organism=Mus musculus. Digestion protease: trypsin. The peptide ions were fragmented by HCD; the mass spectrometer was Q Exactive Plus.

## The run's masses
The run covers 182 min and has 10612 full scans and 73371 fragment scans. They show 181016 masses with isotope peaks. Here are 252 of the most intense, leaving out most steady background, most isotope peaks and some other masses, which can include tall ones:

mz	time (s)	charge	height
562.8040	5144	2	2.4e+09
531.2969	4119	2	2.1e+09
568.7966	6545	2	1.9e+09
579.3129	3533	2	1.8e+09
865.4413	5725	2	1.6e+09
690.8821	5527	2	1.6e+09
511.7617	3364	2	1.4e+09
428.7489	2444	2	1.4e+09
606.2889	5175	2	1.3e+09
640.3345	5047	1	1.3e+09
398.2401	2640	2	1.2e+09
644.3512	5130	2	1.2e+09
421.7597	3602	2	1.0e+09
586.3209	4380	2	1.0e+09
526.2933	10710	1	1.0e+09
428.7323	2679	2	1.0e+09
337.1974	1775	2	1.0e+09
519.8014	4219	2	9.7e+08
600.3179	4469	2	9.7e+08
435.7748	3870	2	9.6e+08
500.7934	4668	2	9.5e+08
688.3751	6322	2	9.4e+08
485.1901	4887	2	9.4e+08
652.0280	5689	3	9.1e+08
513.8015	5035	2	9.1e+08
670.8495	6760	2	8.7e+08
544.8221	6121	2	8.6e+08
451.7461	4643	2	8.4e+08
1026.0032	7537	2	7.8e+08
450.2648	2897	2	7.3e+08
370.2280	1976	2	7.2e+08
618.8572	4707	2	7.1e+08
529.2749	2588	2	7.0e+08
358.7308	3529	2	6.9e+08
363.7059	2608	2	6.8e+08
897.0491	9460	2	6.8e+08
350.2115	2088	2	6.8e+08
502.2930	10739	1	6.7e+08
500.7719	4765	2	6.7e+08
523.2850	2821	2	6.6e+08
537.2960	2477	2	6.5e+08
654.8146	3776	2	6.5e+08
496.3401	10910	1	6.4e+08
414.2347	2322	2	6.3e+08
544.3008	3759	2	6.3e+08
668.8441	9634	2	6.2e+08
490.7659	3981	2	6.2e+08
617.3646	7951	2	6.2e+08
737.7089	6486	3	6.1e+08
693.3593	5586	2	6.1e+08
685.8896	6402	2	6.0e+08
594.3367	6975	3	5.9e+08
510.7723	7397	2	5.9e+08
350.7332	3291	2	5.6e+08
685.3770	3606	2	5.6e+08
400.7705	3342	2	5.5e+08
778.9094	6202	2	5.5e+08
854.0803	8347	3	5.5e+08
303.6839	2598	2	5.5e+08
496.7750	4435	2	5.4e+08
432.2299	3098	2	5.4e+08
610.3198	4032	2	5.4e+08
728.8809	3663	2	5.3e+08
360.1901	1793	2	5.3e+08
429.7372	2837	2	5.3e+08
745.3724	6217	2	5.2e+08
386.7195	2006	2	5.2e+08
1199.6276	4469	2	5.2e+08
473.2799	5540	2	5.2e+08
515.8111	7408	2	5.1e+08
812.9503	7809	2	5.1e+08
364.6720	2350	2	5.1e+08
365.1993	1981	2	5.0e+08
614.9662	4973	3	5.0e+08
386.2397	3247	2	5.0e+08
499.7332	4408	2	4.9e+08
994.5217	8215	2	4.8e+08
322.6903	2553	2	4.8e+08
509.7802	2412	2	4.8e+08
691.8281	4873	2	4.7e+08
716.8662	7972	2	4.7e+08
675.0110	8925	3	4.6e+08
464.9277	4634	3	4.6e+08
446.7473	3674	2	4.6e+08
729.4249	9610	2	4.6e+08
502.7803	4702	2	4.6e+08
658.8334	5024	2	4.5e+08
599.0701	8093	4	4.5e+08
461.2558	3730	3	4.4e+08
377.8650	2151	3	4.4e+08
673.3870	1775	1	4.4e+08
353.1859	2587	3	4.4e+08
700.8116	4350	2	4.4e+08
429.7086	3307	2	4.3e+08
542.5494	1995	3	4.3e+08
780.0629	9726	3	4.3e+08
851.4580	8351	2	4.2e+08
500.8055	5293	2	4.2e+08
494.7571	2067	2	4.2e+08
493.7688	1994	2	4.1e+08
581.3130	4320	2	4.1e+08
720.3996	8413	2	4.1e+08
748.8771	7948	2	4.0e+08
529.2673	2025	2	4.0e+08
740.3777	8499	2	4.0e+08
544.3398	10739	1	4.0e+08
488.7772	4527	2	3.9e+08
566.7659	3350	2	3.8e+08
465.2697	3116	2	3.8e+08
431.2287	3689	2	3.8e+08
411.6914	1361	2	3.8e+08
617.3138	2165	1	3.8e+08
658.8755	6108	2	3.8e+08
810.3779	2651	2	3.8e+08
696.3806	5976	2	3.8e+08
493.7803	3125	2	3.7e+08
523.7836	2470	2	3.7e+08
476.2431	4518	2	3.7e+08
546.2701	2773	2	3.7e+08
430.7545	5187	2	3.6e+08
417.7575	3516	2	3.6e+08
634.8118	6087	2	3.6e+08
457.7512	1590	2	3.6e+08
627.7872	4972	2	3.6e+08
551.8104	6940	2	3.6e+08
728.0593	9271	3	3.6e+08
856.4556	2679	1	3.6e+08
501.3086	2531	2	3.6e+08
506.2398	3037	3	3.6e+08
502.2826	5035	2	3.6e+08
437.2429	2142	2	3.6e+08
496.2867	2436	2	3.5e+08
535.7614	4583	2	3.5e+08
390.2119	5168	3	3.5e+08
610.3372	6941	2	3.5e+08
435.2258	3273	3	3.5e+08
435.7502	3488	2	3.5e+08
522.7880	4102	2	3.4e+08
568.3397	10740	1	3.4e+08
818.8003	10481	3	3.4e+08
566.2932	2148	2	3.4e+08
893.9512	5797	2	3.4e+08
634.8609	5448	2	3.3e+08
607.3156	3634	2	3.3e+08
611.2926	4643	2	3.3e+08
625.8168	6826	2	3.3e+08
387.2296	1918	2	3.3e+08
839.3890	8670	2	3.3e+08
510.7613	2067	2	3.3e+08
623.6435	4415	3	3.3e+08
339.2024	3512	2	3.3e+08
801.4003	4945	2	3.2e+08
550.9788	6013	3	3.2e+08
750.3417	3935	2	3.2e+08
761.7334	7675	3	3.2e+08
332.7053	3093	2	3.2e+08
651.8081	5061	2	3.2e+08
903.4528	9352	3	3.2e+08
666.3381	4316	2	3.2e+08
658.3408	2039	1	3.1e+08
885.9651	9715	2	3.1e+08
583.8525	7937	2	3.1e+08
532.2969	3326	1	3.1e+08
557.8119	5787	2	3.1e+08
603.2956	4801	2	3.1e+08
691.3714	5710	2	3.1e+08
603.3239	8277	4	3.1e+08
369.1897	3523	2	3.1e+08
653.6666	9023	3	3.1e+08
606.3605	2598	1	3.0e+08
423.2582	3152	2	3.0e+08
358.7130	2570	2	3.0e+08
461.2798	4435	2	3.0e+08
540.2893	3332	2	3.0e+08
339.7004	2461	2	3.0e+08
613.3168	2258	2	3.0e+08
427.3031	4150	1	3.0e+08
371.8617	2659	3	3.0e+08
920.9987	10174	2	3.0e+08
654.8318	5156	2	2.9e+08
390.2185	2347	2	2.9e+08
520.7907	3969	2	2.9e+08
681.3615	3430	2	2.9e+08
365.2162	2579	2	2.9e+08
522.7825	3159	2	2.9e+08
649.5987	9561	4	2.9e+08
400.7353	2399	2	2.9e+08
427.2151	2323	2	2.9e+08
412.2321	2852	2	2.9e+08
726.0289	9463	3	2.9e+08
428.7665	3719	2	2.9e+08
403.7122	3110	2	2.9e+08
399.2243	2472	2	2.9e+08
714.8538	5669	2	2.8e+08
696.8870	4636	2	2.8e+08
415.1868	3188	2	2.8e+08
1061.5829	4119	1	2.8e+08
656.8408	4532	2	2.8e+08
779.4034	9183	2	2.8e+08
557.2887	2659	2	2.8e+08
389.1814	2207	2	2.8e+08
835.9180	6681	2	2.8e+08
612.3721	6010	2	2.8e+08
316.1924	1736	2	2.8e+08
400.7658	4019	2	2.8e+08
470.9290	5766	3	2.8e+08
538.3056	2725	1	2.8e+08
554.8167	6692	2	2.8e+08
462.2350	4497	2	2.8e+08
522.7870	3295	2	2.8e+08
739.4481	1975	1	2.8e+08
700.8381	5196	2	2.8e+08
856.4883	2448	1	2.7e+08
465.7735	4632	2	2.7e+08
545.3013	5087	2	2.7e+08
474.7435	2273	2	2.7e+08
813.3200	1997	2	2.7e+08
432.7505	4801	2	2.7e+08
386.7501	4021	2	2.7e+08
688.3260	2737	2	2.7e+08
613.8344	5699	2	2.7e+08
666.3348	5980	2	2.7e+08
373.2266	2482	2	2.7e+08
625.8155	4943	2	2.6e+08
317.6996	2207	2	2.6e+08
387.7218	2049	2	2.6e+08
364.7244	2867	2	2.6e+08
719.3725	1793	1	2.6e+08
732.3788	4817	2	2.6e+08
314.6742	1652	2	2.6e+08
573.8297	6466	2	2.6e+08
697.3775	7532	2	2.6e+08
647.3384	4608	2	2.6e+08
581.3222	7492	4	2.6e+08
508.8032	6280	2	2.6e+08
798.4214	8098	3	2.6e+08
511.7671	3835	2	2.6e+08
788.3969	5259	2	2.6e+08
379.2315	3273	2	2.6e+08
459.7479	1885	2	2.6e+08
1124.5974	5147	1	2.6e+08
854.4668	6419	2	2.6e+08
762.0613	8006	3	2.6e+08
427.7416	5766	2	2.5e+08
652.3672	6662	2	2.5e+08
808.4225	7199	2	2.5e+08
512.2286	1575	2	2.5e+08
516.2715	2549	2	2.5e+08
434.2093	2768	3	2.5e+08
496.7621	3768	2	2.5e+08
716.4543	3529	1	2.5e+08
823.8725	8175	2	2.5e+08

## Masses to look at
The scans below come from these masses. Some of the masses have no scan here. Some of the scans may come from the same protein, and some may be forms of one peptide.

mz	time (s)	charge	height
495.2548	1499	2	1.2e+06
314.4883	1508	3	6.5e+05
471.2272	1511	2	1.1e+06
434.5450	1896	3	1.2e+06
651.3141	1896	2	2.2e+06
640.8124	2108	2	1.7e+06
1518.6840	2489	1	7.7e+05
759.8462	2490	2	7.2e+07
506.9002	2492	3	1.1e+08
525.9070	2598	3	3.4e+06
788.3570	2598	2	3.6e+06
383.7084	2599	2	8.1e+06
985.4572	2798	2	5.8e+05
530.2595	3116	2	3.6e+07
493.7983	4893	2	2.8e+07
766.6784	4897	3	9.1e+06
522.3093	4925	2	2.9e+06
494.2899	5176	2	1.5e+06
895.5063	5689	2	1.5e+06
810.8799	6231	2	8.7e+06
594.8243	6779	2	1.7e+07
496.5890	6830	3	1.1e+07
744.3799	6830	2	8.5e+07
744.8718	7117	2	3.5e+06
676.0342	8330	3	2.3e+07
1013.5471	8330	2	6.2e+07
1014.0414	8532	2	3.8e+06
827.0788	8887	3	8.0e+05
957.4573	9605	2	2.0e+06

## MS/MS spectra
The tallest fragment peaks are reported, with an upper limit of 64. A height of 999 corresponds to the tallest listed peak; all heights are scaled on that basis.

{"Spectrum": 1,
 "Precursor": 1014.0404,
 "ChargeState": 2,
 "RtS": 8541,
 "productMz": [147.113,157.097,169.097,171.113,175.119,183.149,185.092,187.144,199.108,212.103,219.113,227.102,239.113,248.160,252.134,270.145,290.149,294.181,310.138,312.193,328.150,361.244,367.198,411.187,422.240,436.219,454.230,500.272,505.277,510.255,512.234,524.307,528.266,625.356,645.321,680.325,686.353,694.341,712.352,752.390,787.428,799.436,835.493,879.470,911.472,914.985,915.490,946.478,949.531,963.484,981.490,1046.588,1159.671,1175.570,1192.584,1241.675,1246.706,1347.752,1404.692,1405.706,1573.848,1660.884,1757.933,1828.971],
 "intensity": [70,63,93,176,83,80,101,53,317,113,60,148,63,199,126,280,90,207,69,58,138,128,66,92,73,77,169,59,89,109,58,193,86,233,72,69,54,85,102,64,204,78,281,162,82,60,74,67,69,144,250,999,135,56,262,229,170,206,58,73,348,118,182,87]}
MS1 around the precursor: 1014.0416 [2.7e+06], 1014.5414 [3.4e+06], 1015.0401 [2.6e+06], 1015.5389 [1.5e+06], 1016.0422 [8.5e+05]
Peaks accounted for: y1 +K (147.113) | y2 +T (248.160) | y3 +L (361.244) | y4 +Y (524.307) | y5 +T (625.356) | y7 +PI (835.493) | y8 +N (949.531) | y9 +P (1046.588) | y10 +L (1159.671) | y11 +S (1246.706) | y12 +T (1347.752) | y14 +PQ[Deamidated] (1573.848) | y14++ (787.428) | y15 +S (1660.884) | y16 +P (1757.933) | y16++ (879.470) | y17 +A (1828.971) | y17++ (914.985) | b2 +TP (199.108) | b3 +A (270.145) | b4 +P (367.198) | b5 +S (454.230) | b7 +PQ[Deamidated] (680.325) | b10 +TSL (981.490) | b12 +PN (1192.584) | b3-H2O (252.134) | b5-H2O (436.219) | b10-H2O (963.484) | a2 (171.113) | int. PS-CO (157.097) | int. PA (169.097) | int. PS (185.092) | int. PN (212.103) | int. PQ[Deamidated] (227.102) | int. PIT-H2O (294.181) | int. PQ[Deamidated]T-H2O (310.138) | int. PIT (312.193) | int. PQ[Deamidated]T (328.150) | int. PSPQ[Deamidated] (411.187) | int. LPNP (422.240) | int. PSPQ[Deamidated]T (512.234) | int. PQ[Deamidated]TSL (528.266) | int. PNPITY (686.353) | y17++ isotope (915.490)
Likeliest peptide: TPAPSPQ[Deamidated]TSLPNPITYLTK 0.95
Source protein: NADH dehydrogenase [ubiquinone] 1 beta subcomplex subunit 10 (Ndufb10, Q9DCS9)

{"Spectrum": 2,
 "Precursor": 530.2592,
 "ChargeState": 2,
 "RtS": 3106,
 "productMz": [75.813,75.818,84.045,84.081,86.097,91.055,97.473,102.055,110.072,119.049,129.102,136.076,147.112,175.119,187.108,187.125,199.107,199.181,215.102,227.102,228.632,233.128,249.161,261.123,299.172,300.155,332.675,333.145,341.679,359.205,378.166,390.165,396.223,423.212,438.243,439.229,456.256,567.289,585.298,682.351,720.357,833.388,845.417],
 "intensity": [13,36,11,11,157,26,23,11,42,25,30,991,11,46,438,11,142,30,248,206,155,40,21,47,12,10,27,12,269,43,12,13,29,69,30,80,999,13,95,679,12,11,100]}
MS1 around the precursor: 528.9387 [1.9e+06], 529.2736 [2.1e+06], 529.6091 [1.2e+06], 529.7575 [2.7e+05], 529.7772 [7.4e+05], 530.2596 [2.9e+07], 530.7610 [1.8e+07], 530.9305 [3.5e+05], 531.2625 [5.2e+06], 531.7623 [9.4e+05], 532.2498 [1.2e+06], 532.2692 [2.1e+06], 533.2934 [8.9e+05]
Peaks accounted for: y1 +R (175.119) | y3 +PS (359.205) | y4 +P (456.256) | y4++ (228.632) | y5 +E (585.298) | y6 +P (682.351) | y6++ (341.679) | y7 +Y (845.417) | y7++ (423.212) | b2 +DV (215.102) | b3 +Y (378.166) | y4-H2O (438.243) | y4-NH3 (439.229) | y5-H2O (567.289) | y6-H2O++ (332.675) | a2 (187.108) | int. PE-CO (199.107) | int. PE (227.102) | int. YP-CO (233.128) | int. YP (261.123) | int. YPE (390.165) | immonium E-H2O (84.045) | immonium E (102.055) | immonium Y (136.076)
Likeliest peptide: DVYPEPPSR 0.99
Source protein: NADH dehydrogenase [ubiquinone] 1 beta subcomplex subunit 10 (Ndufb10, Q9DCS9)

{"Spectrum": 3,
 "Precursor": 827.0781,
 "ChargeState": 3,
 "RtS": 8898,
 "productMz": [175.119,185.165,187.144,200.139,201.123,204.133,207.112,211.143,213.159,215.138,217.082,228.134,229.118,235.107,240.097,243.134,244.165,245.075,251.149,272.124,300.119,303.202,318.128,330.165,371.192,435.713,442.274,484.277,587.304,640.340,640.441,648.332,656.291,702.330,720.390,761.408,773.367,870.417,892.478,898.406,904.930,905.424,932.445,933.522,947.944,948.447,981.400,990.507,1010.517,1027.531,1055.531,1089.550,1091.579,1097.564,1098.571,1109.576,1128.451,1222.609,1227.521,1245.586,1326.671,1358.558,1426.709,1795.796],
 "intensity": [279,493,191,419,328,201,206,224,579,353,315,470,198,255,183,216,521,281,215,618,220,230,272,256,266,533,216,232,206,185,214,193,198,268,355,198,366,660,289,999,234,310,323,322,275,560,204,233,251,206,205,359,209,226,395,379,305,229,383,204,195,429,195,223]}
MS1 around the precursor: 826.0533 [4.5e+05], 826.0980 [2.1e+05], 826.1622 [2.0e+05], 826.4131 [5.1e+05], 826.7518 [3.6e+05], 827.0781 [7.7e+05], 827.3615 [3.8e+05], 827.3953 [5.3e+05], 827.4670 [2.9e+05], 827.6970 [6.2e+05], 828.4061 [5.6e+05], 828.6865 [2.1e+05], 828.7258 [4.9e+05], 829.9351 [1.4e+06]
Peaks accounted for: nothing assigned
Likeliest peptide: unassigned

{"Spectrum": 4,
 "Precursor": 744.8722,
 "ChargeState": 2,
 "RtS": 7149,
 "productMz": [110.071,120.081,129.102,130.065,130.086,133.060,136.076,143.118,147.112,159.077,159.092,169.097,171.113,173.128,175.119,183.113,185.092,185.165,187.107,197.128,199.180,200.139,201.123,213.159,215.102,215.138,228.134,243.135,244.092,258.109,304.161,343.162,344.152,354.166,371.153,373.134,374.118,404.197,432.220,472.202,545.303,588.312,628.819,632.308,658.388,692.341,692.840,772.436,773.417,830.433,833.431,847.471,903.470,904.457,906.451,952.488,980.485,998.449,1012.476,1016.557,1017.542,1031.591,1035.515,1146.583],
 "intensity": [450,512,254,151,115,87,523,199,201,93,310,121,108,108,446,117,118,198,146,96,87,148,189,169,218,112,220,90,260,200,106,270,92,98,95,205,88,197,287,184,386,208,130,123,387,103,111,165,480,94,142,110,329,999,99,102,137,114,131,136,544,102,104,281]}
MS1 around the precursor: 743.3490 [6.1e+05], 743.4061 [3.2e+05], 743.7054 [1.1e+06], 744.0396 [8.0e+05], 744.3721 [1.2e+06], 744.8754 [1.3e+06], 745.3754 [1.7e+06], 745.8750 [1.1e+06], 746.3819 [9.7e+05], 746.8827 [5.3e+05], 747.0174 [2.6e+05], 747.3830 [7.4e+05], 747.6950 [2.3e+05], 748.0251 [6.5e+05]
Peaks accounted for: y1 +R (175.119) | y2 +E (304.161) | y3 +Q (432.220) | y4 +I (545.303) | y5 +I (658.388) | y6 +N[Deamidated] (773.417) | y7 +M (904.457) | y8 +I (1017.542) | y9 +E (1146.583) | b2 +VD (215.102) | b3 +Q (343.162) | b4 +E (472.202) | y10-H2O++ (628.819) | a2 (187.107) | int. DQE (373.134)
Likeliest peptide: VDQEIMN[Deamidated]IIQER 0.99
Source protein: NADH dehydrogenase [ubiquinone] 1 beta subcomplex subunit 10 (Ndufb10, Q9DCS9)

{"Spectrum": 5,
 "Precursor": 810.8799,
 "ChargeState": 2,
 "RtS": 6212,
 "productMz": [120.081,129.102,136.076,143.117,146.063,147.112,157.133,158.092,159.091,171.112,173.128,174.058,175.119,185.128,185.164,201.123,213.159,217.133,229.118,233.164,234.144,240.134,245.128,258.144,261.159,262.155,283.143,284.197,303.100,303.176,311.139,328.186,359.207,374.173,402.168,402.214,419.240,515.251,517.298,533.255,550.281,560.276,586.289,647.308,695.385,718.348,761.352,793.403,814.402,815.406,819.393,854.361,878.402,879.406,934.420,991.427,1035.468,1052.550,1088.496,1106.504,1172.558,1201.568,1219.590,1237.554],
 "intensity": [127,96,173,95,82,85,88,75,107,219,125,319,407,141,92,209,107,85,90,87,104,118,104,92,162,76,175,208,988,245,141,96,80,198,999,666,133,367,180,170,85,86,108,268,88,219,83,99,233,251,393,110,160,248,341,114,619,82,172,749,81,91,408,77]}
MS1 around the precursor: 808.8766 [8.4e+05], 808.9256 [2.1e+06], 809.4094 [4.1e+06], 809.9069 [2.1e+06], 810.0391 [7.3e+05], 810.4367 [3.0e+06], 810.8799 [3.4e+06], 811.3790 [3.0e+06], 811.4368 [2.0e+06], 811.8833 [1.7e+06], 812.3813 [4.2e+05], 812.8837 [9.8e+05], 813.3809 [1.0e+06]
Peaks accounted for: y1 +R (175.119) | y4 +QQE (560.276) | y5 +S (647.308) | y6 +A (718.348) | y7 +T (819.393) | y8 +D (934.420) | y9 +T (1035.468) | y10 +A (1106.504) | y11 +L (1219.590) | b1 +[Acetyl]-M (174.058) | b2 +E (303.100) | b3 +V (402.168) | b4 +L (515.251) | b5 +A (586.289) | y1-NH3 (158.092) | y10-H2O (1088.496) | y11-H2O (1201.568) | a1 (146.063) | a3 (374.173) | int. LA-CO (157.133) | int. LA (185.128) | int. VL-CO (185.164) | int. EV-CO (201.123) | int. VL (213.159) | int. EV (229.118) | int. VLA (284.197)
Likeliest peptide: [Acetyl]-MEVLATDTASQQER 0.99
Source protein: Paralemmin-1 (Palm, Q9Z0P4)

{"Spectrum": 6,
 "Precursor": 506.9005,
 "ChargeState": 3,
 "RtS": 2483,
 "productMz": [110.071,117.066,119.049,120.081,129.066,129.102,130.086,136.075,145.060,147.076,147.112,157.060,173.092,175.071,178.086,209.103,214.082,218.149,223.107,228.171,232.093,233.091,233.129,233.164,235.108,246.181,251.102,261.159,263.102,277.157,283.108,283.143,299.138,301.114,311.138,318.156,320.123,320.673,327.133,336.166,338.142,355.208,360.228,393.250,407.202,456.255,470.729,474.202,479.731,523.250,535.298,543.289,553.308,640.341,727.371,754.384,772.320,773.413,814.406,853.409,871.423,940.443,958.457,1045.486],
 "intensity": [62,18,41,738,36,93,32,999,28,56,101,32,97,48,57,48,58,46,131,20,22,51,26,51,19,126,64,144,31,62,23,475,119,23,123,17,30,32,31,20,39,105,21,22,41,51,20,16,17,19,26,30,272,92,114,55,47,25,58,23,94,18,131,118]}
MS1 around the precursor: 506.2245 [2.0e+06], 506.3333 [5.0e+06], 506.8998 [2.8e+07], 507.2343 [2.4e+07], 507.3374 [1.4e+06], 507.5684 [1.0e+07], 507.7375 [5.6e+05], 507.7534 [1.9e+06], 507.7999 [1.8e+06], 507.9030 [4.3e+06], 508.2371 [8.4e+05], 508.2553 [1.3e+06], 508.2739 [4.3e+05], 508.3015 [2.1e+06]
Peaks accounted for: y1 +K (147.112) | y2 +A (218.149) | y3 +H (355.208) | y4 +T (456.255) | y5 +P (553.308) | y5++ (277.157) | y6 +S (640.341) | y6++ (320.673) | y7 +S (727.371) | y8 +S (814.406) | y9 +G (871.423) | y10 +S (958.457) | y10++ (479.731) | y11 +S (1045.486) | y11++ (523.250) | b2 +FY (311.138) | b3 +Y (474.202) | y1-H2O (129.102) | y1-NH3 (130.086) | y5-H2O (535.298) | y9-H2O (853.409) | y10-H2O (940.443) | y10-H2O++ (470.729) | a2 (283.143) | int. SG-CO (117.066) | int. SG (145.060) | int. SS-CO (147.076) | int. SS-H2O (157.060) | int. SS (175.071) | int. HA (209.103) | int. SSG-H2O (214.082) | int. YS-CO (223.107) | int. SSG (232.093) | int. YS-H2O (233.091) | int. YS (251.102) | int. YY-CO (299.138) | int. PTH-H2O (318.156) | int. YY (327.133) | int. PTH (336.166) | int. PTHA (407.202) | immonium H (110.071) | immonium F (120.081) | immonium Y (136.075)
Likeliest peptide: FYYSSGSSSPTHAK 0.99
Source protein: Claudin-11 (Cldn11, Q60771)

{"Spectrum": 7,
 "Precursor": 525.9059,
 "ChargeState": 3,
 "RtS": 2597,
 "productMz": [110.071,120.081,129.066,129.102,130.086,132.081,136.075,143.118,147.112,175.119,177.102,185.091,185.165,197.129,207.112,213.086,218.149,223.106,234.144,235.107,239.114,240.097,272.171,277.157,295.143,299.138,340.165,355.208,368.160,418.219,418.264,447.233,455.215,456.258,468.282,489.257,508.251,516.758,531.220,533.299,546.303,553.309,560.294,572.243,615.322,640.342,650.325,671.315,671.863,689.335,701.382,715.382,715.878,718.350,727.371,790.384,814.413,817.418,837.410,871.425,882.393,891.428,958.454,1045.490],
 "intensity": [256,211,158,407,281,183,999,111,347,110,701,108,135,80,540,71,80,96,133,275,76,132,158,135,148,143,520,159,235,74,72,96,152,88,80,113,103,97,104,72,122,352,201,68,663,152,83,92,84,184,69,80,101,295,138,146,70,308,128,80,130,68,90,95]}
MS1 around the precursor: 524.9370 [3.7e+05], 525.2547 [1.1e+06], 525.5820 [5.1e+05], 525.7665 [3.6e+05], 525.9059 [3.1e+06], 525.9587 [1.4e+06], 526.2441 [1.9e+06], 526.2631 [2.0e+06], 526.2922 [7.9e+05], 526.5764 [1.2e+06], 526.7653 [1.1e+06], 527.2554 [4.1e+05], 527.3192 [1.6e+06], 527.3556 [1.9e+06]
Against scan 6, this peptide measures about 57.02 Da heavier. Shared peaks include scan 6's y4, y5, y5++, y6, y7, y9, y10 and y11. Shifted by that mass: that scan's b2 to 368.160, b3 to 531.220.
Peaks accounted for: y1 +K (147.112) | y2 +A (218.149) | y3 +H (355.208) | y4 +T (456.258) | y5 +P (553.309) | y5++ (277.157) | y6 +S (640.342) | y7 +S (727.371) | y9 +GS (871.425) | y10 +S (958.454) | y11 +S (1045.490) | b2 +[Carbamidomethyl]-FY (368.160) | b3 +Y (531.220) | y1-H2O (129.102) | y1-NH3 (130.086) | a1 (177.102) | a2 (340.165) | int. SP (185.091) | int. TH (239.114) | immonium H (110.071) | immonium F (120.081) | immonium Y (136.075)
Likeliest peptide: [Carbamidomethyl]-FYYSSGSSSPTHAK 0.70
Source protein: Claudin-11 (Cldn11, Q60771), if the peptide is right

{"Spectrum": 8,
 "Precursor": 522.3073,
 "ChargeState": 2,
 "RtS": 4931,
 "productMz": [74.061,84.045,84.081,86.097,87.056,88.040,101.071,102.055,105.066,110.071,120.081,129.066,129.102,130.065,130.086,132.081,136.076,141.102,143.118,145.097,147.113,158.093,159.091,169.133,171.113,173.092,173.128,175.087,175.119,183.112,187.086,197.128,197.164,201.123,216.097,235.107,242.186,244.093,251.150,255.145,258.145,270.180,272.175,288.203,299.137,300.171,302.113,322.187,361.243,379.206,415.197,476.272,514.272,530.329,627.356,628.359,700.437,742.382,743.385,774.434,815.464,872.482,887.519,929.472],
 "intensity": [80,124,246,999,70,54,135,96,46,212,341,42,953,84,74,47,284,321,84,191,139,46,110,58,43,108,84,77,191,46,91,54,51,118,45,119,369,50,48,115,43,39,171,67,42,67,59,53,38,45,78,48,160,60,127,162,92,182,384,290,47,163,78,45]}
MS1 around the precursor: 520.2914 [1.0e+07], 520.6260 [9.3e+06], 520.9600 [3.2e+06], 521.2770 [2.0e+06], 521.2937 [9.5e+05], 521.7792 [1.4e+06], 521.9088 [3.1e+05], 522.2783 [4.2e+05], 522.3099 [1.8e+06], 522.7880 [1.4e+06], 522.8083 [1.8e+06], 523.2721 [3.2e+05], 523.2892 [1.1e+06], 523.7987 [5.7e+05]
Peaks accounted for: y1 +K (147.113) | y3 +TI (361.243) | y4 +D (476.272) | y7 +GLQ (774.434) | y8 +L (887.519) | b2 +[Carbamidomethyl]-VL (270.180) | y1-NH3 (130.086) | y7-NH3++ (379.206) | a1 (129.102) | a2 (242.186) | immonium T (74.061) | immonium Q-NH3 (84.045) | immonium K-NH3 (84.081) | immonium L/I (86.097) | immonium D (88.040) | immonium Q (101.071)
Likeliest peptide: [Carbamidomethyl]-VLGLQDTIK 0.70
Source protein: Paralemmin-1 (Palm, Q9Z0P4), if the peptide is right

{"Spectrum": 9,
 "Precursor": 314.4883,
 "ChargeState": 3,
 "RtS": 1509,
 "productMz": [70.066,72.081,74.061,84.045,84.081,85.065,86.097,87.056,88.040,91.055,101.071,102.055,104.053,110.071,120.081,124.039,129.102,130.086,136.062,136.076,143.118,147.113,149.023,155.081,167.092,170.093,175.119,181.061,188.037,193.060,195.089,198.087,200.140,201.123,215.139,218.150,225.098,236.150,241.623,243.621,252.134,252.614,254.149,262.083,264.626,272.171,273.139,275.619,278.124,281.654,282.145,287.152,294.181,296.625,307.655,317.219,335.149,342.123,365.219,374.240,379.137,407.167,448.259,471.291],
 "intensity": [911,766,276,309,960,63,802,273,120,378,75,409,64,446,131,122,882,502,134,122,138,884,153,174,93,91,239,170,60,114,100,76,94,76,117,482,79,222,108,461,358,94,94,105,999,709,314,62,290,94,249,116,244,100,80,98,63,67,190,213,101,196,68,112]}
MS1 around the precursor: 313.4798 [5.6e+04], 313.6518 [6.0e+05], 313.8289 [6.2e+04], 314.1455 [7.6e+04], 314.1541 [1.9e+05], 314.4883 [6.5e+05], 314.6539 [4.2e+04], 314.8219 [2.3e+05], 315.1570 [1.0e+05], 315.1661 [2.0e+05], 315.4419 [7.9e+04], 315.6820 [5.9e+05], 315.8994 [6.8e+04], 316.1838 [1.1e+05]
Peaks accounted for: y1 +K (147.113) | y1++ (74.061) | y2 +A (218.150) | y3 +V (317.219) | y4 +G (374.240) | y5 +P (471.291) | y5++ (236.150) | b3 +M[Oxidation]GH (342.123) | y1-H2O (129.102) | y1-NH3 (130.086) | y2-H2O (200.140) | y2-NH3 (201.123) | b3-CH4SO (278.124) | b4-CH4SO (407.167) | int. PGV (254.149) | immonium P (70.066) | immonium V (72.081) | immonium E-H2O (84.045) | immonium K-NH3 (84.081) | immonium E (102.055) | immonium M (104.053) | immonium H (110.071)
Likeliest peptide: M[Oxidation]GHEPGVAK 0.98
Source protein: Claudin-11 (Cldn11, Q60771)

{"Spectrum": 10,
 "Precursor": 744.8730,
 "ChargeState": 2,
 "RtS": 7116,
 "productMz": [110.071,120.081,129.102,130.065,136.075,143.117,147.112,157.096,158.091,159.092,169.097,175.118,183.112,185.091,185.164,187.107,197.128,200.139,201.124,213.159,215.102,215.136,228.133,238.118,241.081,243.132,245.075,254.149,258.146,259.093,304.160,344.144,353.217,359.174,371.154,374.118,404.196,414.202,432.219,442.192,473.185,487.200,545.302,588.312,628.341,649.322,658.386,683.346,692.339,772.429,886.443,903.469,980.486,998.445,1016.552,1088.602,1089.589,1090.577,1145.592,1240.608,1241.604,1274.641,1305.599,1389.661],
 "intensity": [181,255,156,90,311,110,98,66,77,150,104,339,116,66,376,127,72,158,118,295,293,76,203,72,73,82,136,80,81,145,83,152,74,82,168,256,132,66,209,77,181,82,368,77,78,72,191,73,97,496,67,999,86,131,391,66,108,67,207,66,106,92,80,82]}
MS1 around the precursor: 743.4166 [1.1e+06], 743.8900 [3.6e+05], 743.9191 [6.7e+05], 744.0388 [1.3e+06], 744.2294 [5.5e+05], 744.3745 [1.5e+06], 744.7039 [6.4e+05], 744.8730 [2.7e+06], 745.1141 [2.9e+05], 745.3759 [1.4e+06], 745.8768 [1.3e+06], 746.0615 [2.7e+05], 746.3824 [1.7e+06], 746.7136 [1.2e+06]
Same precursor as scan 4. A modification may sit on another residue here, which would move the fragments between the two sites. The peaks in common include scan 4's b2, y1, y2, y3, y4 and y5.
Peaks accounted for: y1 +R (175.118) | y2 +E (304.160) | y3 +Q (432.219) | y4 +I (545.302) | y5 +I (658.386) | y6 +N (772.429) | y7 +M (903.469) | y8 +I (1016.552) | y9 +E (1145.592) | y10 +Q[Deamidated] (1274.641) | y11 +D (1389.661) | b2 +VD (215.102) | b3 +Q[Deamidated] (344.144) | b4 +E (473.185) | y1-NH3 (158.091) | y7-NH3 (886.443) | a2 (187.107) | int. NI-CO (200.139) | int. NI (228.133) | int. Q[Deamidated]E-H2O (241.081) | int. EI (243.132) | int. DQ[Deamidated] (245.075) | int. Q[Deamidated]E (259.093) | int. IMN (359.174) | int. DQ[Deamidated]E (374.118) | int. DQ[Deamidated]EI (487.200)
Likeliest peptide: VDQ[Deamidated]EIMNIIQER 0.99
Source protein: NADH dehydrogenase [ubiquinone] 1 beta subcomplex subunit 10 (Ndufb10, Q9DCS9)

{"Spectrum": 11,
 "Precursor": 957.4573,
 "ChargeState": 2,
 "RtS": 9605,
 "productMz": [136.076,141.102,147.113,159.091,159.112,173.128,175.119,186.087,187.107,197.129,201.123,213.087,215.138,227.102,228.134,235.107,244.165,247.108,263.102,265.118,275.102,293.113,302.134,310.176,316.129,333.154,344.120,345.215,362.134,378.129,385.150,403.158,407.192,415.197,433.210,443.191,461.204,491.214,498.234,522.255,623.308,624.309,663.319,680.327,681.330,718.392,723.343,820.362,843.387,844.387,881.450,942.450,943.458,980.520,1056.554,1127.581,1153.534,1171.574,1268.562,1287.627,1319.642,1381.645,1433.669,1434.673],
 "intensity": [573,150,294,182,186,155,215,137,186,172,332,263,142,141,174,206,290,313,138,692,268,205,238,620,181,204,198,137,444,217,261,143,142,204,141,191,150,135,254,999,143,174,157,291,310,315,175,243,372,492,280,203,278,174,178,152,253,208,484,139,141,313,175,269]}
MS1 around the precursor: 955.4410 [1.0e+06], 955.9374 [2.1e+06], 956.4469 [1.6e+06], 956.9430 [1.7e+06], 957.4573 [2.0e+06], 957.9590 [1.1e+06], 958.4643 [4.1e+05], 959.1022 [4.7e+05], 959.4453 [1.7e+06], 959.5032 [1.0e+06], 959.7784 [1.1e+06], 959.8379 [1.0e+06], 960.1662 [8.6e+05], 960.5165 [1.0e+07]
Peaks accounted for: y1 +K (147.113) | y2 +P (244.165) | y3 +T (345.215) | y6 +C[Carbamidomethyl]WE (820.362) | y9 +SFV (1153.534) | y10 +D (1268.562) | y11 +I (1381.645) | b2 +QG (186.087) | b3 +F (333.154) | b3-NH3 (316.129) | b4-NH3 (403.158) | immonium W (159.091)
Likeliest peptide: QGFSLIDSFVC[Carbamidomethyl]WETPK 0.99
Source protein: Raftlin-2 (Rftn2, Q8CHX7)

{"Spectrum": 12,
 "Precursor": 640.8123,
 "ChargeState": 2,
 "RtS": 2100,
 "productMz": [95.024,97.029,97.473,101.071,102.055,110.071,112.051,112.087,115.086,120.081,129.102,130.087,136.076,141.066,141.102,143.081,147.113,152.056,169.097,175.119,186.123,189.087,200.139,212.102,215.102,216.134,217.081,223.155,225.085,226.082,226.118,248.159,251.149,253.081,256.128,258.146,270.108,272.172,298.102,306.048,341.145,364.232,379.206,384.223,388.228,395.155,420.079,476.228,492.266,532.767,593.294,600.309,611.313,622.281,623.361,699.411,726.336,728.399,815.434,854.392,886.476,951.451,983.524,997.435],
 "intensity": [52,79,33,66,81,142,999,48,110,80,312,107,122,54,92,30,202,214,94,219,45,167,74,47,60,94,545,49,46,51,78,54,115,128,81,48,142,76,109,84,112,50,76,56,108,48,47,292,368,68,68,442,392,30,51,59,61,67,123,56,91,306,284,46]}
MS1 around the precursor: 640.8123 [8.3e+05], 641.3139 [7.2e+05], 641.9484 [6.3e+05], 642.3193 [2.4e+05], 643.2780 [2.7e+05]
Peaks accounted for: y1 +K (147.113) | y5 (611.313) | y6 +D (726.336) | y7 +Q (854.392) | y8 +P (951.451) | y8++ (476.228) | y9++ +L (532.767) | b2 +SE (217.081) | y1-H2O (129.102) | y1-NH3 (130.087) | y2-H2O (258.146) | a2 (189.087) | int. PQD (341.145) | immonium Q (101.071) | immonium E (102.055) | immonium H (110.071)
Likeliest peptide: SELPQDPHTEK 0.99
Source protein: Serine/threonine-protein phosphatase 2A 56 kDa regulatory subunit gamma isoform (Ppp2r5c, Q60996)

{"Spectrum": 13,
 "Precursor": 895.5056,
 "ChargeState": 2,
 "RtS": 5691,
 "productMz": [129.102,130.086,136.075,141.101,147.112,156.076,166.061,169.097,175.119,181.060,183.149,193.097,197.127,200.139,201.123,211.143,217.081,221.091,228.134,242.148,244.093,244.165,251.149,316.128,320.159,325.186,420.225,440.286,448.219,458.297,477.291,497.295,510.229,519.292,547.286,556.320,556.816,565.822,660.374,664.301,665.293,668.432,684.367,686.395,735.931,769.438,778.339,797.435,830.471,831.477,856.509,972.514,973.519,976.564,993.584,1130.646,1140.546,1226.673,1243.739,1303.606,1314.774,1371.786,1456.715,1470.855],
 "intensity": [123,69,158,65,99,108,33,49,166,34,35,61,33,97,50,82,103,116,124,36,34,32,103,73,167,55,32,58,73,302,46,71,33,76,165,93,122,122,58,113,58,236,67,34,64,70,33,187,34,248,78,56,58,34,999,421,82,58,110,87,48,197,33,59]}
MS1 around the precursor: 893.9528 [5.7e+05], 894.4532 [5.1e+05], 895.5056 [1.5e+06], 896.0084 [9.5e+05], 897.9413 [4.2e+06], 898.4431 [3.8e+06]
Peaks accounted for: y1 +R (175.119) | y5 (556.320) | y6 +Q (684.367) | y9 +PVI (993.584) | y9++ (497.295) | y10 +H (1130.646) | y10++ (565.822) | y11 +I (1243.739) | y12 +A (1314.774) | y13 +G (1371.786) | y13++ (686.395) | y14 +V (1470.855) | y14++ (735.931) | b2 +GY (221.091) | b3 +V (320.159) | b6 +VGA (547.286) | b7 +I (660.374) | b8 +H (797.435) | y9-NH3 (976.564) | a2 (193.097) | a6 (519.292) | a8 (769.438) | int. PV (197.127) | int. VGA (228.134) | int. IQ (242.148) | int. IH (251.149) | int. QPV (325.186) | immonium Y (136.075)
Likeliest peptide: GYVVGAIHPVIQPVGQR 0.99
Source protein: Raftlin-2 (Rftn2, Q8CHX7)

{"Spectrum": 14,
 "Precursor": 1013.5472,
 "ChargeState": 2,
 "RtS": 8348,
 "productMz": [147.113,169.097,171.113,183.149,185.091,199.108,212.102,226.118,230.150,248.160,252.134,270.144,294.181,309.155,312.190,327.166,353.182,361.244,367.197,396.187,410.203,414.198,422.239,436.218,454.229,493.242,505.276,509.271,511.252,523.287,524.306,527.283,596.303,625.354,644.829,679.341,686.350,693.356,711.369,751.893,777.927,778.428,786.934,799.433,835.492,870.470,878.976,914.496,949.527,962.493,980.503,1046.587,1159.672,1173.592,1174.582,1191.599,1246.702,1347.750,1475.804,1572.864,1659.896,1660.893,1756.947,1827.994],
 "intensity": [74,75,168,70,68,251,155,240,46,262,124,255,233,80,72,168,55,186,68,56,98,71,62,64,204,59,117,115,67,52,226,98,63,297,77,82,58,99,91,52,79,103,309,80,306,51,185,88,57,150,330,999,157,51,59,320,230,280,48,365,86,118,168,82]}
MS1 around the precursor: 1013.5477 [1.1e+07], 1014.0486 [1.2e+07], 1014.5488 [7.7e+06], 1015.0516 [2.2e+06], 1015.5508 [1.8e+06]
Compared with scan 1, the neutral mass is about 0.99 Da lighter. Shared peaks include scan 1's y4, y5, y7, y8, y9, y10, y11 and y12. Shifted by that mass, divided by the ion's charge: that scan's b7 to 679.341, b10 to 980.503, b12 to 1191.599, y14 to 1572.864, y14++ to 786.934.
Peaks accounted for: y1 +K (147.113) | y2 +T (248.160) | y3 +L (361.244) | y4 +Y (524.306) | y5 +T (625.354) | y7 +PI (835.492) | y8 +N (949.527) | y9 +P (1046.587) | y10 +L (1159.672) | y11 +S (1246.702) | y12 +T (1347.750) | y13 +Q (1475.804) | y14 +P (1572.864) | y14++ (786.934) | y15 +S (1659.896) | y16 +P (1756.947) | y16++ (878.976) | y17 +A (1827.994) | y17++ (914.496) | b2 +TP (199.108) | b3 +A (270.144) | b4 +P (367.197) | b5 +S (454.229) | b7 +PQ (679.341) | b10 +TSL (980.503) | b12 +PN (1191.599) | y2-H2O (230.150) | y14-H2O++ (777.927) | y14-NH3++ (778.428) | y16-NH3++ (870.470) | b3-H2O (252.134) | b5-H2O (436.218) | b10-H2O (962.493) | b12-H2O (1173.592) | b12-NH3 (1174.582) | a2 (171.113) | int. PA (169.097) | int. PS (185.091) | int. PN (212.102) | int. PQ (226.118) | int. PIT-H2O (294.181) | int. PNP (309.155) | int. PIT (312.190) | int. PQT (327.166) | int. PAPS (353.182) | int. PSPQ (410.203) | int. SPQT (414.198) | int. LPNP (422.239) | int. PSPQT (511.252) | int. PNPIT (523.287) | int. PQTSL (527.283) | int. PNPITY (686.350) | y15 isotope (1660.893)
Likeliest peptide: TPAPSPQTSLPNPITYLTK 0.99
Source protein: NADH dehydrogenase [ubiquinone] 1 beta subcomplex subunit 10 (Ndufb10, Q9DCS9)

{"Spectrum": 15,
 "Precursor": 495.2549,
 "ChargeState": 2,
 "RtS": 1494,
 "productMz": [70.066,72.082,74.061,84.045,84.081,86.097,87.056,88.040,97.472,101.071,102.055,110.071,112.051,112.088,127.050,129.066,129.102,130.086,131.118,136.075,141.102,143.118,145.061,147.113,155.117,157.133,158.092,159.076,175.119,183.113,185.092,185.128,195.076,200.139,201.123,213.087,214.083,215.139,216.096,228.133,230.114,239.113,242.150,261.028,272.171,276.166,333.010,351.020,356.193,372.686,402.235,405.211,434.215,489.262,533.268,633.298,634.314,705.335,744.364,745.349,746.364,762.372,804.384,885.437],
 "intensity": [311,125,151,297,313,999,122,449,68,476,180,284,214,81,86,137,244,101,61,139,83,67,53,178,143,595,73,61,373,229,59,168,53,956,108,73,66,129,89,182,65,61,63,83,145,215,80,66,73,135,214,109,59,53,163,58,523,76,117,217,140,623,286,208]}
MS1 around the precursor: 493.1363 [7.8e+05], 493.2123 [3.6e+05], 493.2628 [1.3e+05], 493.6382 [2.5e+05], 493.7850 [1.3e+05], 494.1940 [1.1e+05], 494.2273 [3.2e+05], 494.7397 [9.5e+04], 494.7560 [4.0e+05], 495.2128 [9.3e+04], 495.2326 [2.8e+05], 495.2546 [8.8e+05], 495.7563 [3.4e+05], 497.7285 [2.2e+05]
Peaks accounted for: y1 +R (175.119) | y2 +T (276.166) | y3 +E (405.211) | y4 +Q (533.268) | y5 +T (634.314) | y6 +Q (762.372) | b2 +NL (228.133) | b3 +Q (356.193) | y1-NH3 (158.092) | y6-H2O (744.364) | y6-NH3 (745.349) | y6-H2O++ (372.686) | a1 (87.056) | a2 (200.139) | immonium T (74.061) | immonium E-H2O (84.045) | immonium L/I (86.097) | immonium Q (101.071) | immonium E (102.055) | immonium R-NH3 (112.088)
Likeliest peptide: NLQTQETR 0.99
Source protein: Receptor-type tyrosine-protein phosphatase-like N (Ptprn, Q60673)

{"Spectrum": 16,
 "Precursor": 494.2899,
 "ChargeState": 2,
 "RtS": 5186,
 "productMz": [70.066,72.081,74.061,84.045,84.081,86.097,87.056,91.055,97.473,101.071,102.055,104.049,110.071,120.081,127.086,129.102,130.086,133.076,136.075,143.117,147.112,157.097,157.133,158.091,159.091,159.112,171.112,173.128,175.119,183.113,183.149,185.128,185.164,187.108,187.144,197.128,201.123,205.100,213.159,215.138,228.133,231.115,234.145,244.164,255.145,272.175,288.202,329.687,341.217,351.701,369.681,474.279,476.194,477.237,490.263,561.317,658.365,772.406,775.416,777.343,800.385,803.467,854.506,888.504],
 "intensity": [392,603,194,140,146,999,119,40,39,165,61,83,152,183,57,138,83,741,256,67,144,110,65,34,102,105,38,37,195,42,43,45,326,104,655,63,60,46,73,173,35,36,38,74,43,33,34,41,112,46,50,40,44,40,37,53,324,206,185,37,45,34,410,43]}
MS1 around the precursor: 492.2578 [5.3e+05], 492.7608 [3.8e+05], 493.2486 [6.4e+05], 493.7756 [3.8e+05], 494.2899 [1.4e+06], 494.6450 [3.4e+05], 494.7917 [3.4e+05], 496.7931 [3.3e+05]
Peaks accounted for: y1 +K (147.112) | y7 (775.416) | y8 +L (888.504) | b2 +VL (213.159) | y1-H2O (129.102) | y1-NH3 (130.086) | a2 (185.164) | immonium V (72.081) | immonium T (74.061) | immonium K-NH3 (84.081) | immonium L/I (86.097)
Likeliest peptide: VLGLQ[Deamidated]DTIK 0.30
Source protein: Paralemmin-1 (Palm, Q9Z0P4), if the peptide is right

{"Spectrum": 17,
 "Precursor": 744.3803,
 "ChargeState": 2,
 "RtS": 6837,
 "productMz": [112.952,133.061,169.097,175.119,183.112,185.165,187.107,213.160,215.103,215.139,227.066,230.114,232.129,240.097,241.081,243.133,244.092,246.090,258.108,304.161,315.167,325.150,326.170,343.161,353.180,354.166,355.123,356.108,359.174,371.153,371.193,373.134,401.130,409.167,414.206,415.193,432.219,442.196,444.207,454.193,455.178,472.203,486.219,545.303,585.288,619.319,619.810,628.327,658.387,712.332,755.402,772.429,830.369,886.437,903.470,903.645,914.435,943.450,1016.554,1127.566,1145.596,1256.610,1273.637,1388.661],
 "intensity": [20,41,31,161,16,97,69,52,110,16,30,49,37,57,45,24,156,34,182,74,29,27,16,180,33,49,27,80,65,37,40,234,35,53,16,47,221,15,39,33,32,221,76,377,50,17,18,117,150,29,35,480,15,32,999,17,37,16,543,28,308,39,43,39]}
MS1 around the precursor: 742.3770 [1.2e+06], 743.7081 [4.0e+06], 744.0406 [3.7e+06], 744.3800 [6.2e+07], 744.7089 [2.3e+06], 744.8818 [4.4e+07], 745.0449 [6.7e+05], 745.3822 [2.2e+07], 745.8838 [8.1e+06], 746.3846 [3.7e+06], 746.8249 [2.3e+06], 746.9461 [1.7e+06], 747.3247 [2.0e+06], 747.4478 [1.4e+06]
Compared with scan 4, the neutral mass is about 0.98 Da lighter. Shared peaks include that scan's b2, b3, b4, y1, y2, y3, y4 and y5. Shifted by that mass: scan 4's y6 to 772.429, y7 to 903.470, y8 to 1016.554, y9 to 1145.596.
Peaks accounted for: y1 +R (175.119) | y2 +E (304.161) | y3 +Q (432.219) | y4 +I (545.303) | y5 +I (658.387) | y6 +N (772.429) | y7 +M (903.470) | y8 +I (1016.554) | y9 +E (1145.596) | b2 +VD (215.103) | b3 +Q (343.161) | b4 +E (472.203) | b5 +I (585.288) | b7 +MN (830.369) | b8 +I (943.450) | y3-H2O (414.206) | y3-NH3 (415.193) | y6-NH3 (755.402) | y7-NH3 (886.437) | y10-H2O++ (628.327) | b3-H2O (325.150) | b4-H2O (454.193) | b4-NH3 (455.178) | a2 (187.107) | a3 (315.167) | a4 (444.207) | int. EI-CO (215.139) | int. QE-CO (230.114) | int. QE-H2O (240.097) | int. EI (243.133) | int. DQ (244.092) | int. MN (246.090) | int. QE (258.108) | int. QEI-H2O (353.180) | int. DQE-H2O (355.123) | int. IMN (359.174) | int. QEI (371.193) | int. DQE (373.134) | int. DQEI (486.219)
Likeliest peptide: VDQEIMNIIQER 0.99
Source protein: NADH dehydrogenase [ubiquinone] 1 beta subcomplex subunit 10 (Ndufb10, Q9DCS9)

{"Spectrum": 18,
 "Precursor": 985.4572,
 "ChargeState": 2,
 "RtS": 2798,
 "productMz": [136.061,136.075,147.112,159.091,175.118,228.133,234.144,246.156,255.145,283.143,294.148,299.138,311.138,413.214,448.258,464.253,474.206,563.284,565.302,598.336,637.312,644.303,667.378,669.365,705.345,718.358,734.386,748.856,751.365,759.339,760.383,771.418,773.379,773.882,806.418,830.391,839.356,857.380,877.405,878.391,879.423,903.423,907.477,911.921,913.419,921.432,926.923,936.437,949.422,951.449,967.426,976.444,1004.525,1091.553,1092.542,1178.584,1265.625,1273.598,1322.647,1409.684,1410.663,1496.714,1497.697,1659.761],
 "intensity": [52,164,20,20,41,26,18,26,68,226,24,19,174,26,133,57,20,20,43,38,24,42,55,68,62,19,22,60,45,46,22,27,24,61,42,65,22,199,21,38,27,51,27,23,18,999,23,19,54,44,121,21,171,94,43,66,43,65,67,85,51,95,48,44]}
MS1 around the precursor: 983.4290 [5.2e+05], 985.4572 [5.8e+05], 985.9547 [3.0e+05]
Compared with scan 6, the neutral mass is about 451.22 Da heavier. Recurring here: that scan's b2 and b3. Shifted by that mass: scan 6's y1 to 598.336 (y5 here), y2 to 669.365 (y6 here), y3 to 806.418 (y7 here), y4 to 907.477 (y8 here), y5 to 1004.525 (y9 here).
Peaks accounted for: y2 +HV (255.145) | y4 +SA (413.214) | y5 +K[Carbamidomethyl] (598.336) | y6 +A (669.365) | y7 +H (806.418) | y8 +T (907.477) | y9 +P (1004.525) | y10 +S (1091.553) | y11 +S (1178.584) | y12 +S (1265.625) | y13 +G (1322.647) | y14 +S (1409.684) | y14++ (705.345) | y15 +S (1496.714) | y15++ (748.856) | y16 +Y (1659.761) | y16++ (830.391) | y17++ +Y (911.921) | b2 +FY (311.138) | b3 +Y (474.206) | b17++ (926.923) | y17-NH3++ (903.423) | a2 (283.143) | prec-H2O++ (976.444) | immonium Y (136.075)
Likeliest peptide: FYYSSGSSSPTHAK[Carbamidomethyl]SAHV 0.90
Source protein: Claudin-11 (Cldn11, Q60771)

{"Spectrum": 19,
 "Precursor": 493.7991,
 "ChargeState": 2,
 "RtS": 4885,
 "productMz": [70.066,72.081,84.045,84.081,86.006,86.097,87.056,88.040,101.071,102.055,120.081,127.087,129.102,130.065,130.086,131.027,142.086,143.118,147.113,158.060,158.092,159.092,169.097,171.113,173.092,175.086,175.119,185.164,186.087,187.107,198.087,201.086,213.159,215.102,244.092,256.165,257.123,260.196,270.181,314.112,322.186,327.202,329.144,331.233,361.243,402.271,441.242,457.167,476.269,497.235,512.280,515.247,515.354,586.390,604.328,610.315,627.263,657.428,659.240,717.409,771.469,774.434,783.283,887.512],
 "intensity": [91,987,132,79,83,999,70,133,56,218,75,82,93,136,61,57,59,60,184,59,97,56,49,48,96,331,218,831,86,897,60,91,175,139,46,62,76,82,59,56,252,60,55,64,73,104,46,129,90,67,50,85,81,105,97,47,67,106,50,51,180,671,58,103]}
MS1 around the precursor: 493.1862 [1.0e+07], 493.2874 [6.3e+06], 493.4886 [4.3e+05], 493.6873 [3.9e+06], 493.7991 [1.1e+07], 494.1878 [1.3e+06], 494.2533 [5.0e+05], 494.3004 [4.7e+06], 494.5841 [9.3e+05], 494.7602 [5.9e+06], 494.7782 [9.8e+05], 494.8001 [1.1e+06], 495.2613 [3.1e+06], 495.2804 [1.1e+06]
Peaks accounted for: y1 +K (147.113) | y2 +I (260.196) | y3 +T (361.243) | y4 +D (476.269) | y5 +Q (604.328) | y6 +L (717.409) | y7 +G (774.434) | y8 +L (887.512) | b2 +VL (213.159) | b3 +G (270.181) | y1-H2O (129.102) | y1-NH3 (130.086) | a2 (185.164) | int. LG-CO (143.118) | int. LG (171.113) | int. QD (244.092) | immonium V (72.081) | immonium Q-NH3 (84.045) | immonium K-NH3 (84.081) | immonium L/I (86.097) | immonium D (88.040) | immonium Q (101.071)
Likeliest peptide: VLGLQDTIK 0.99
Source protein: Paralemmin-1 (Palm, Q9Z0P4)
Further peaks fit a co-eluting peptide: DVNAAIAAIK/2 at m/z 493.29, with b2 (215.102) | b3 (329.144) | y3 (331.233) | y4 (402.271) | y5 (515.354) | y6 (586.390) | y7 (657.428) | y8 (771.469)

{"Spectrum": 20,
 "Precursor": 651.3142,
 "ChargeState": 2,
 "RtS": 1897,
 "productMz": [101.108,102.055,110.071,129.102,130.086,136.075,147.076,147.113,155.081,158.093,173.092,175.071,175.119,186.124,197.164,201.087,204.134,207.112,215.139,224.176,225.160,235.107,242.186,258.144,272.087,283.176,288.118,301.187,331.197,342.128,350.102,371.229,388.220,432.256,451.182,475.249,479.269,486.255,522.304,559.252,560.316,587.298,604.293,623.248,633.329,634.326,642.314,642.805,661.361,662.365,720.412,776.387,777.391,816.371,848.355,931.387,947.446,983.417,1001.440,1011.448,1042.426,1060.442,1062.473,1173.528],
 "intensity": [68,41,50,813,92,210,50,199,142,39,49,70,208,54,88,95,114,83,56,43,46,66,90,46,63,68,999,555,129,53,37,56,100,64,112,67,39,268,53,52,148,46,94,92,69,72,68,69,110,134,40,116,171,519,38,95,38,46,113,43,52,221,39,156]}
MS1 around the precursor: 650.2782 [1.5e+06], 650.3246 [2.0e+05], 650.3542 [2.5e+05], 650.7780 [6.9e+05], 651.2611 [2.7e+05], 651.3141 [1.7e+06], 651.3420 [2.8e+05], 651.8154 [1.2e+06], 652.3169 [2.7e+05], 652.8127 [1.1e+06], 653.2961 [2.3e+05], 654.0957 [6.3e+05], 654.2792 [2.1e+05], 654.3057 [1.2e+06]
Peaks accounted for: y1 +K (147.113) | y2 +G (204.134) | y3 +P (301.187) | y4 +S (388.220) | y5 +S (475.249) | y6 +E (604.293) | y8 +PD (816.371) | y10 +ED (1060.442) | y11 +L (1173.528) | b2 +KL (242.186) | b3 +E (371.229) | b4 +D (486.255) | b9 (1001.440) | y1-H2O (129.102) | y1-NH3 (130.086) | y2-H2O (186.124) | y3-H2O (283.176) | y10-H2O (1042.426) | b2-H2O (224.176) | b2-NH3 (225.160) | a1 (101.108) | prec-H2O++ (642.314) | prec-NH3++ (642.805) | int. EDP (342.128) | immonium E (102.055)
Likeliest peptide: KLEDPDESSPGK 0.99
Source protein: Raftlin-2 (Rftn2, Q8CHX7)

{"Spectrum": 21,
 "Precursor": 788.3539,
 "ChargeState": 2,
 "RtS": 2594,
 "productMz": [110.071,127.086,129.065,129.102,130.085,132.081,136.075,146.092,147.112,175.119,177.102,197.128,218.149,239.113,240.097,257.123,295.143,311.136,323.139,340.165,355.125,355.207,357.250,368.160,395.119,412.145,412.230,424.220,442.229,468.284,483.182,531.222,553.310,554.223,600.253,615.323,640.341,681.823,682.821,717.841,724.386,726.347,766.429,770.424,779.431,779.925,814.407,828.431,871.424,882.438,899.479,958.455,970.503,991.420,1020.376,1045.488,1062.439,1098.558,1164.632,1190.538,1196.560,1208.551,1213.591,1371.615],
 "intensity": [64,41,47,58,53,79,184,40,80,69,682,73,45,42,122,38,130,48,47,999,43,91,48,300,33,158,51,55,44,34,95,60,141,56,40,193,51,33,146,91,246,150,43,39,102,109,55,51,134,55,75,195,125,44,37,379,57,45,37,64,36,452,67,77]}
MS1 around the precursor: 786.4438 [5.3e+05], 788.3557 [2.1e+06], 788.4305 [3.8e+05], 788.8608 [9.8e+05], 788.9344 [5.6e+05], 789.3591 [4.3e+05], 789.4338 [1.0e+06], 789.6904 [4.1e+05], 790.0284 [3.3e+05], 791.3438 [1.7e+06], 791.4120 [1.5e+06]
Against scan 6, the neutral mass is about 57.01 Da heavier. Recurring here: scan 6's y2, y3, y5, y6, y8, y9, y10 and y11. Moved by the same mass: scan 6's b2 to 368.160, b3 to 531.222.
Peaks accounted for: y1 +K (147.112) | y2 +A (218.149) | y3 +H (355.207) | y5 +PT (553.310) | y6 +S (640.341) | y8 +SS (814.407) | y9 +G (871.424) | y10 +S (958.455) | y11 +S (1045.488) | y12 +Y (1208.551) | y13 +Y (1371.615) | b2 +[Carbamidomethyl]-FY (368.160) | b3 +Y (531.222) | y1-H2O (129.102) | y1-NH3 (130.085) | y12-H2O (1190.538) | a1 (177.102) | a2 (340.165) | int. TH (239.113) | immonium H (110.071) | immonium Y (136.075)
Likeliest peptide: [Carbamidomethyl]-FYYSSGSSSPTHAK 0.80
Source protein: Claudin-11 (Cldn11, Q60771), if the peptide is right

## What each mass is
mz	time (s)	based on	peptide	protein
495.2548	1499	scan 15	NLQTQETR	Ptprn
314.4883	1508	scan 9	M[Oxidation]GHEPGVAK	Cldn11
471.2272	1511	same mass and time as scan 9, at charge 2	M[Oxidation]GHEPGVAK	Cldn11
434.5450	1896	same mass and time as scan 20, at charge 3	KLEDPDESSPGK	Rftn2
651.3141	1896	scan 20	KLEDPDESSPGK	Rftn2
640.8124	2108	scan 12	SELPQDPHTEK	Ppp2r5c
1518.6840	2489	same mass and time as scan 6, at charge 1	FYYSSGSSSPTHAK	Cldn11
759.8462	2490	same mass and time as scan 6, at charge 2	FYYSSGSSSPTHAK	Cldn11
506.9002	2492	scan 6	FYYSSGSSSPTHAK	Cldn11
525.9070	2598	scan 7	[Carbamidomethyl]-FYYSSGSSSPTHAK (uncertain)	Cldn11, if the peptide is right
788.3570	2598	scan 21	[Carbamidomethyl]-FYYSSGSSSPTHAK (uncertain)	Cldn11, if the peptide is right
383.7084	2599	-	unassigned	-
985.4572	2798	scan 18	FYYSSGSSSPTHAK[Carbamidomethyl]SAHV	Cldn11
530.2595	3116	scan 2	DVYPEPPSR	Ndufb10
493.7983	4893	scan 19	VLGLQDTIK	Palm
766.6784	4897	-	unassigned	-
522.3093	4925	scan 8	[Carbamidomethyl]-VLGLQDTIK (uncertain)	Palm, if the peptide is right
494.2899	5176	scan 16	VLGLQ[Deamidated]DTIK (only a guess)	Palm, if the peptide is right
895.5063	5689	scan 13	GYVVGAIHPVIQPVGQR	Rftn2
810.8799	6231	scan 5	[Acetyl]-MEVLATDTASQQER	Palm
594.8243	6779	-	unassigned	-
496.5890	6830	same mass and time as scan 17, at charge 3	VDQEIMNIIQER	Ndufb10
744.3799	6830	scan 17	VDQEIMNIIQER	Ndufb10
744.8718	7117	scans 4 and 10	VDQ[Deamidated]EIMNIIQER	Ndufb10
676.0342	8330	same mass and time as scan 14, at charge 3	TPAPSPQTSLPNPITYLTK	Ndufb10
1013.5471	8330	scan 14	TPAPSPQTSLPNPITYLTK	Ndufb10
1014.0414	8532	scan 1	TPAPSPQ[Deamidated]TSLPNPITYLTK	Ndufb10
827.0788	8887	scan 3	unassigned	-
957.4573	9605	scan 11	QGFSLIDSFVC[Carbamidomethyl]WETPK	Rftn2

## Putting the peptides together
- Scans 1, 2, 4, 10, 14 and 17: 3 peptides of NADH dehydrogenase [ubiquinone] 1 beta subcomplex subunit 10 (Ndufb10, Q9DCS9). These scans cover residues 8-35 and 98-109 of its 176 residues.
- Scans 5 and 19: 2 peptides of Paralemmin-1 (Palm, Q9Z0P4). These scans cover residues 1-14 and 316-324 of its 383 residues. Scans 8 and 16 may belong here too.
- Scans 6, 9 and 18: 3 peptides of Claudin-11 (Cldn11, Q60771). These scans cover residues 108-116 and 190-207 of its 207 residues. Scans 7 and 21 may belong here too.
- Scans 11, 13 and 20: 3 peptides of Raftlin-2 (Rftn2, Q8CHX7). These scans cover residues 7-18, 73-89 and 293-308 of its 500 residues.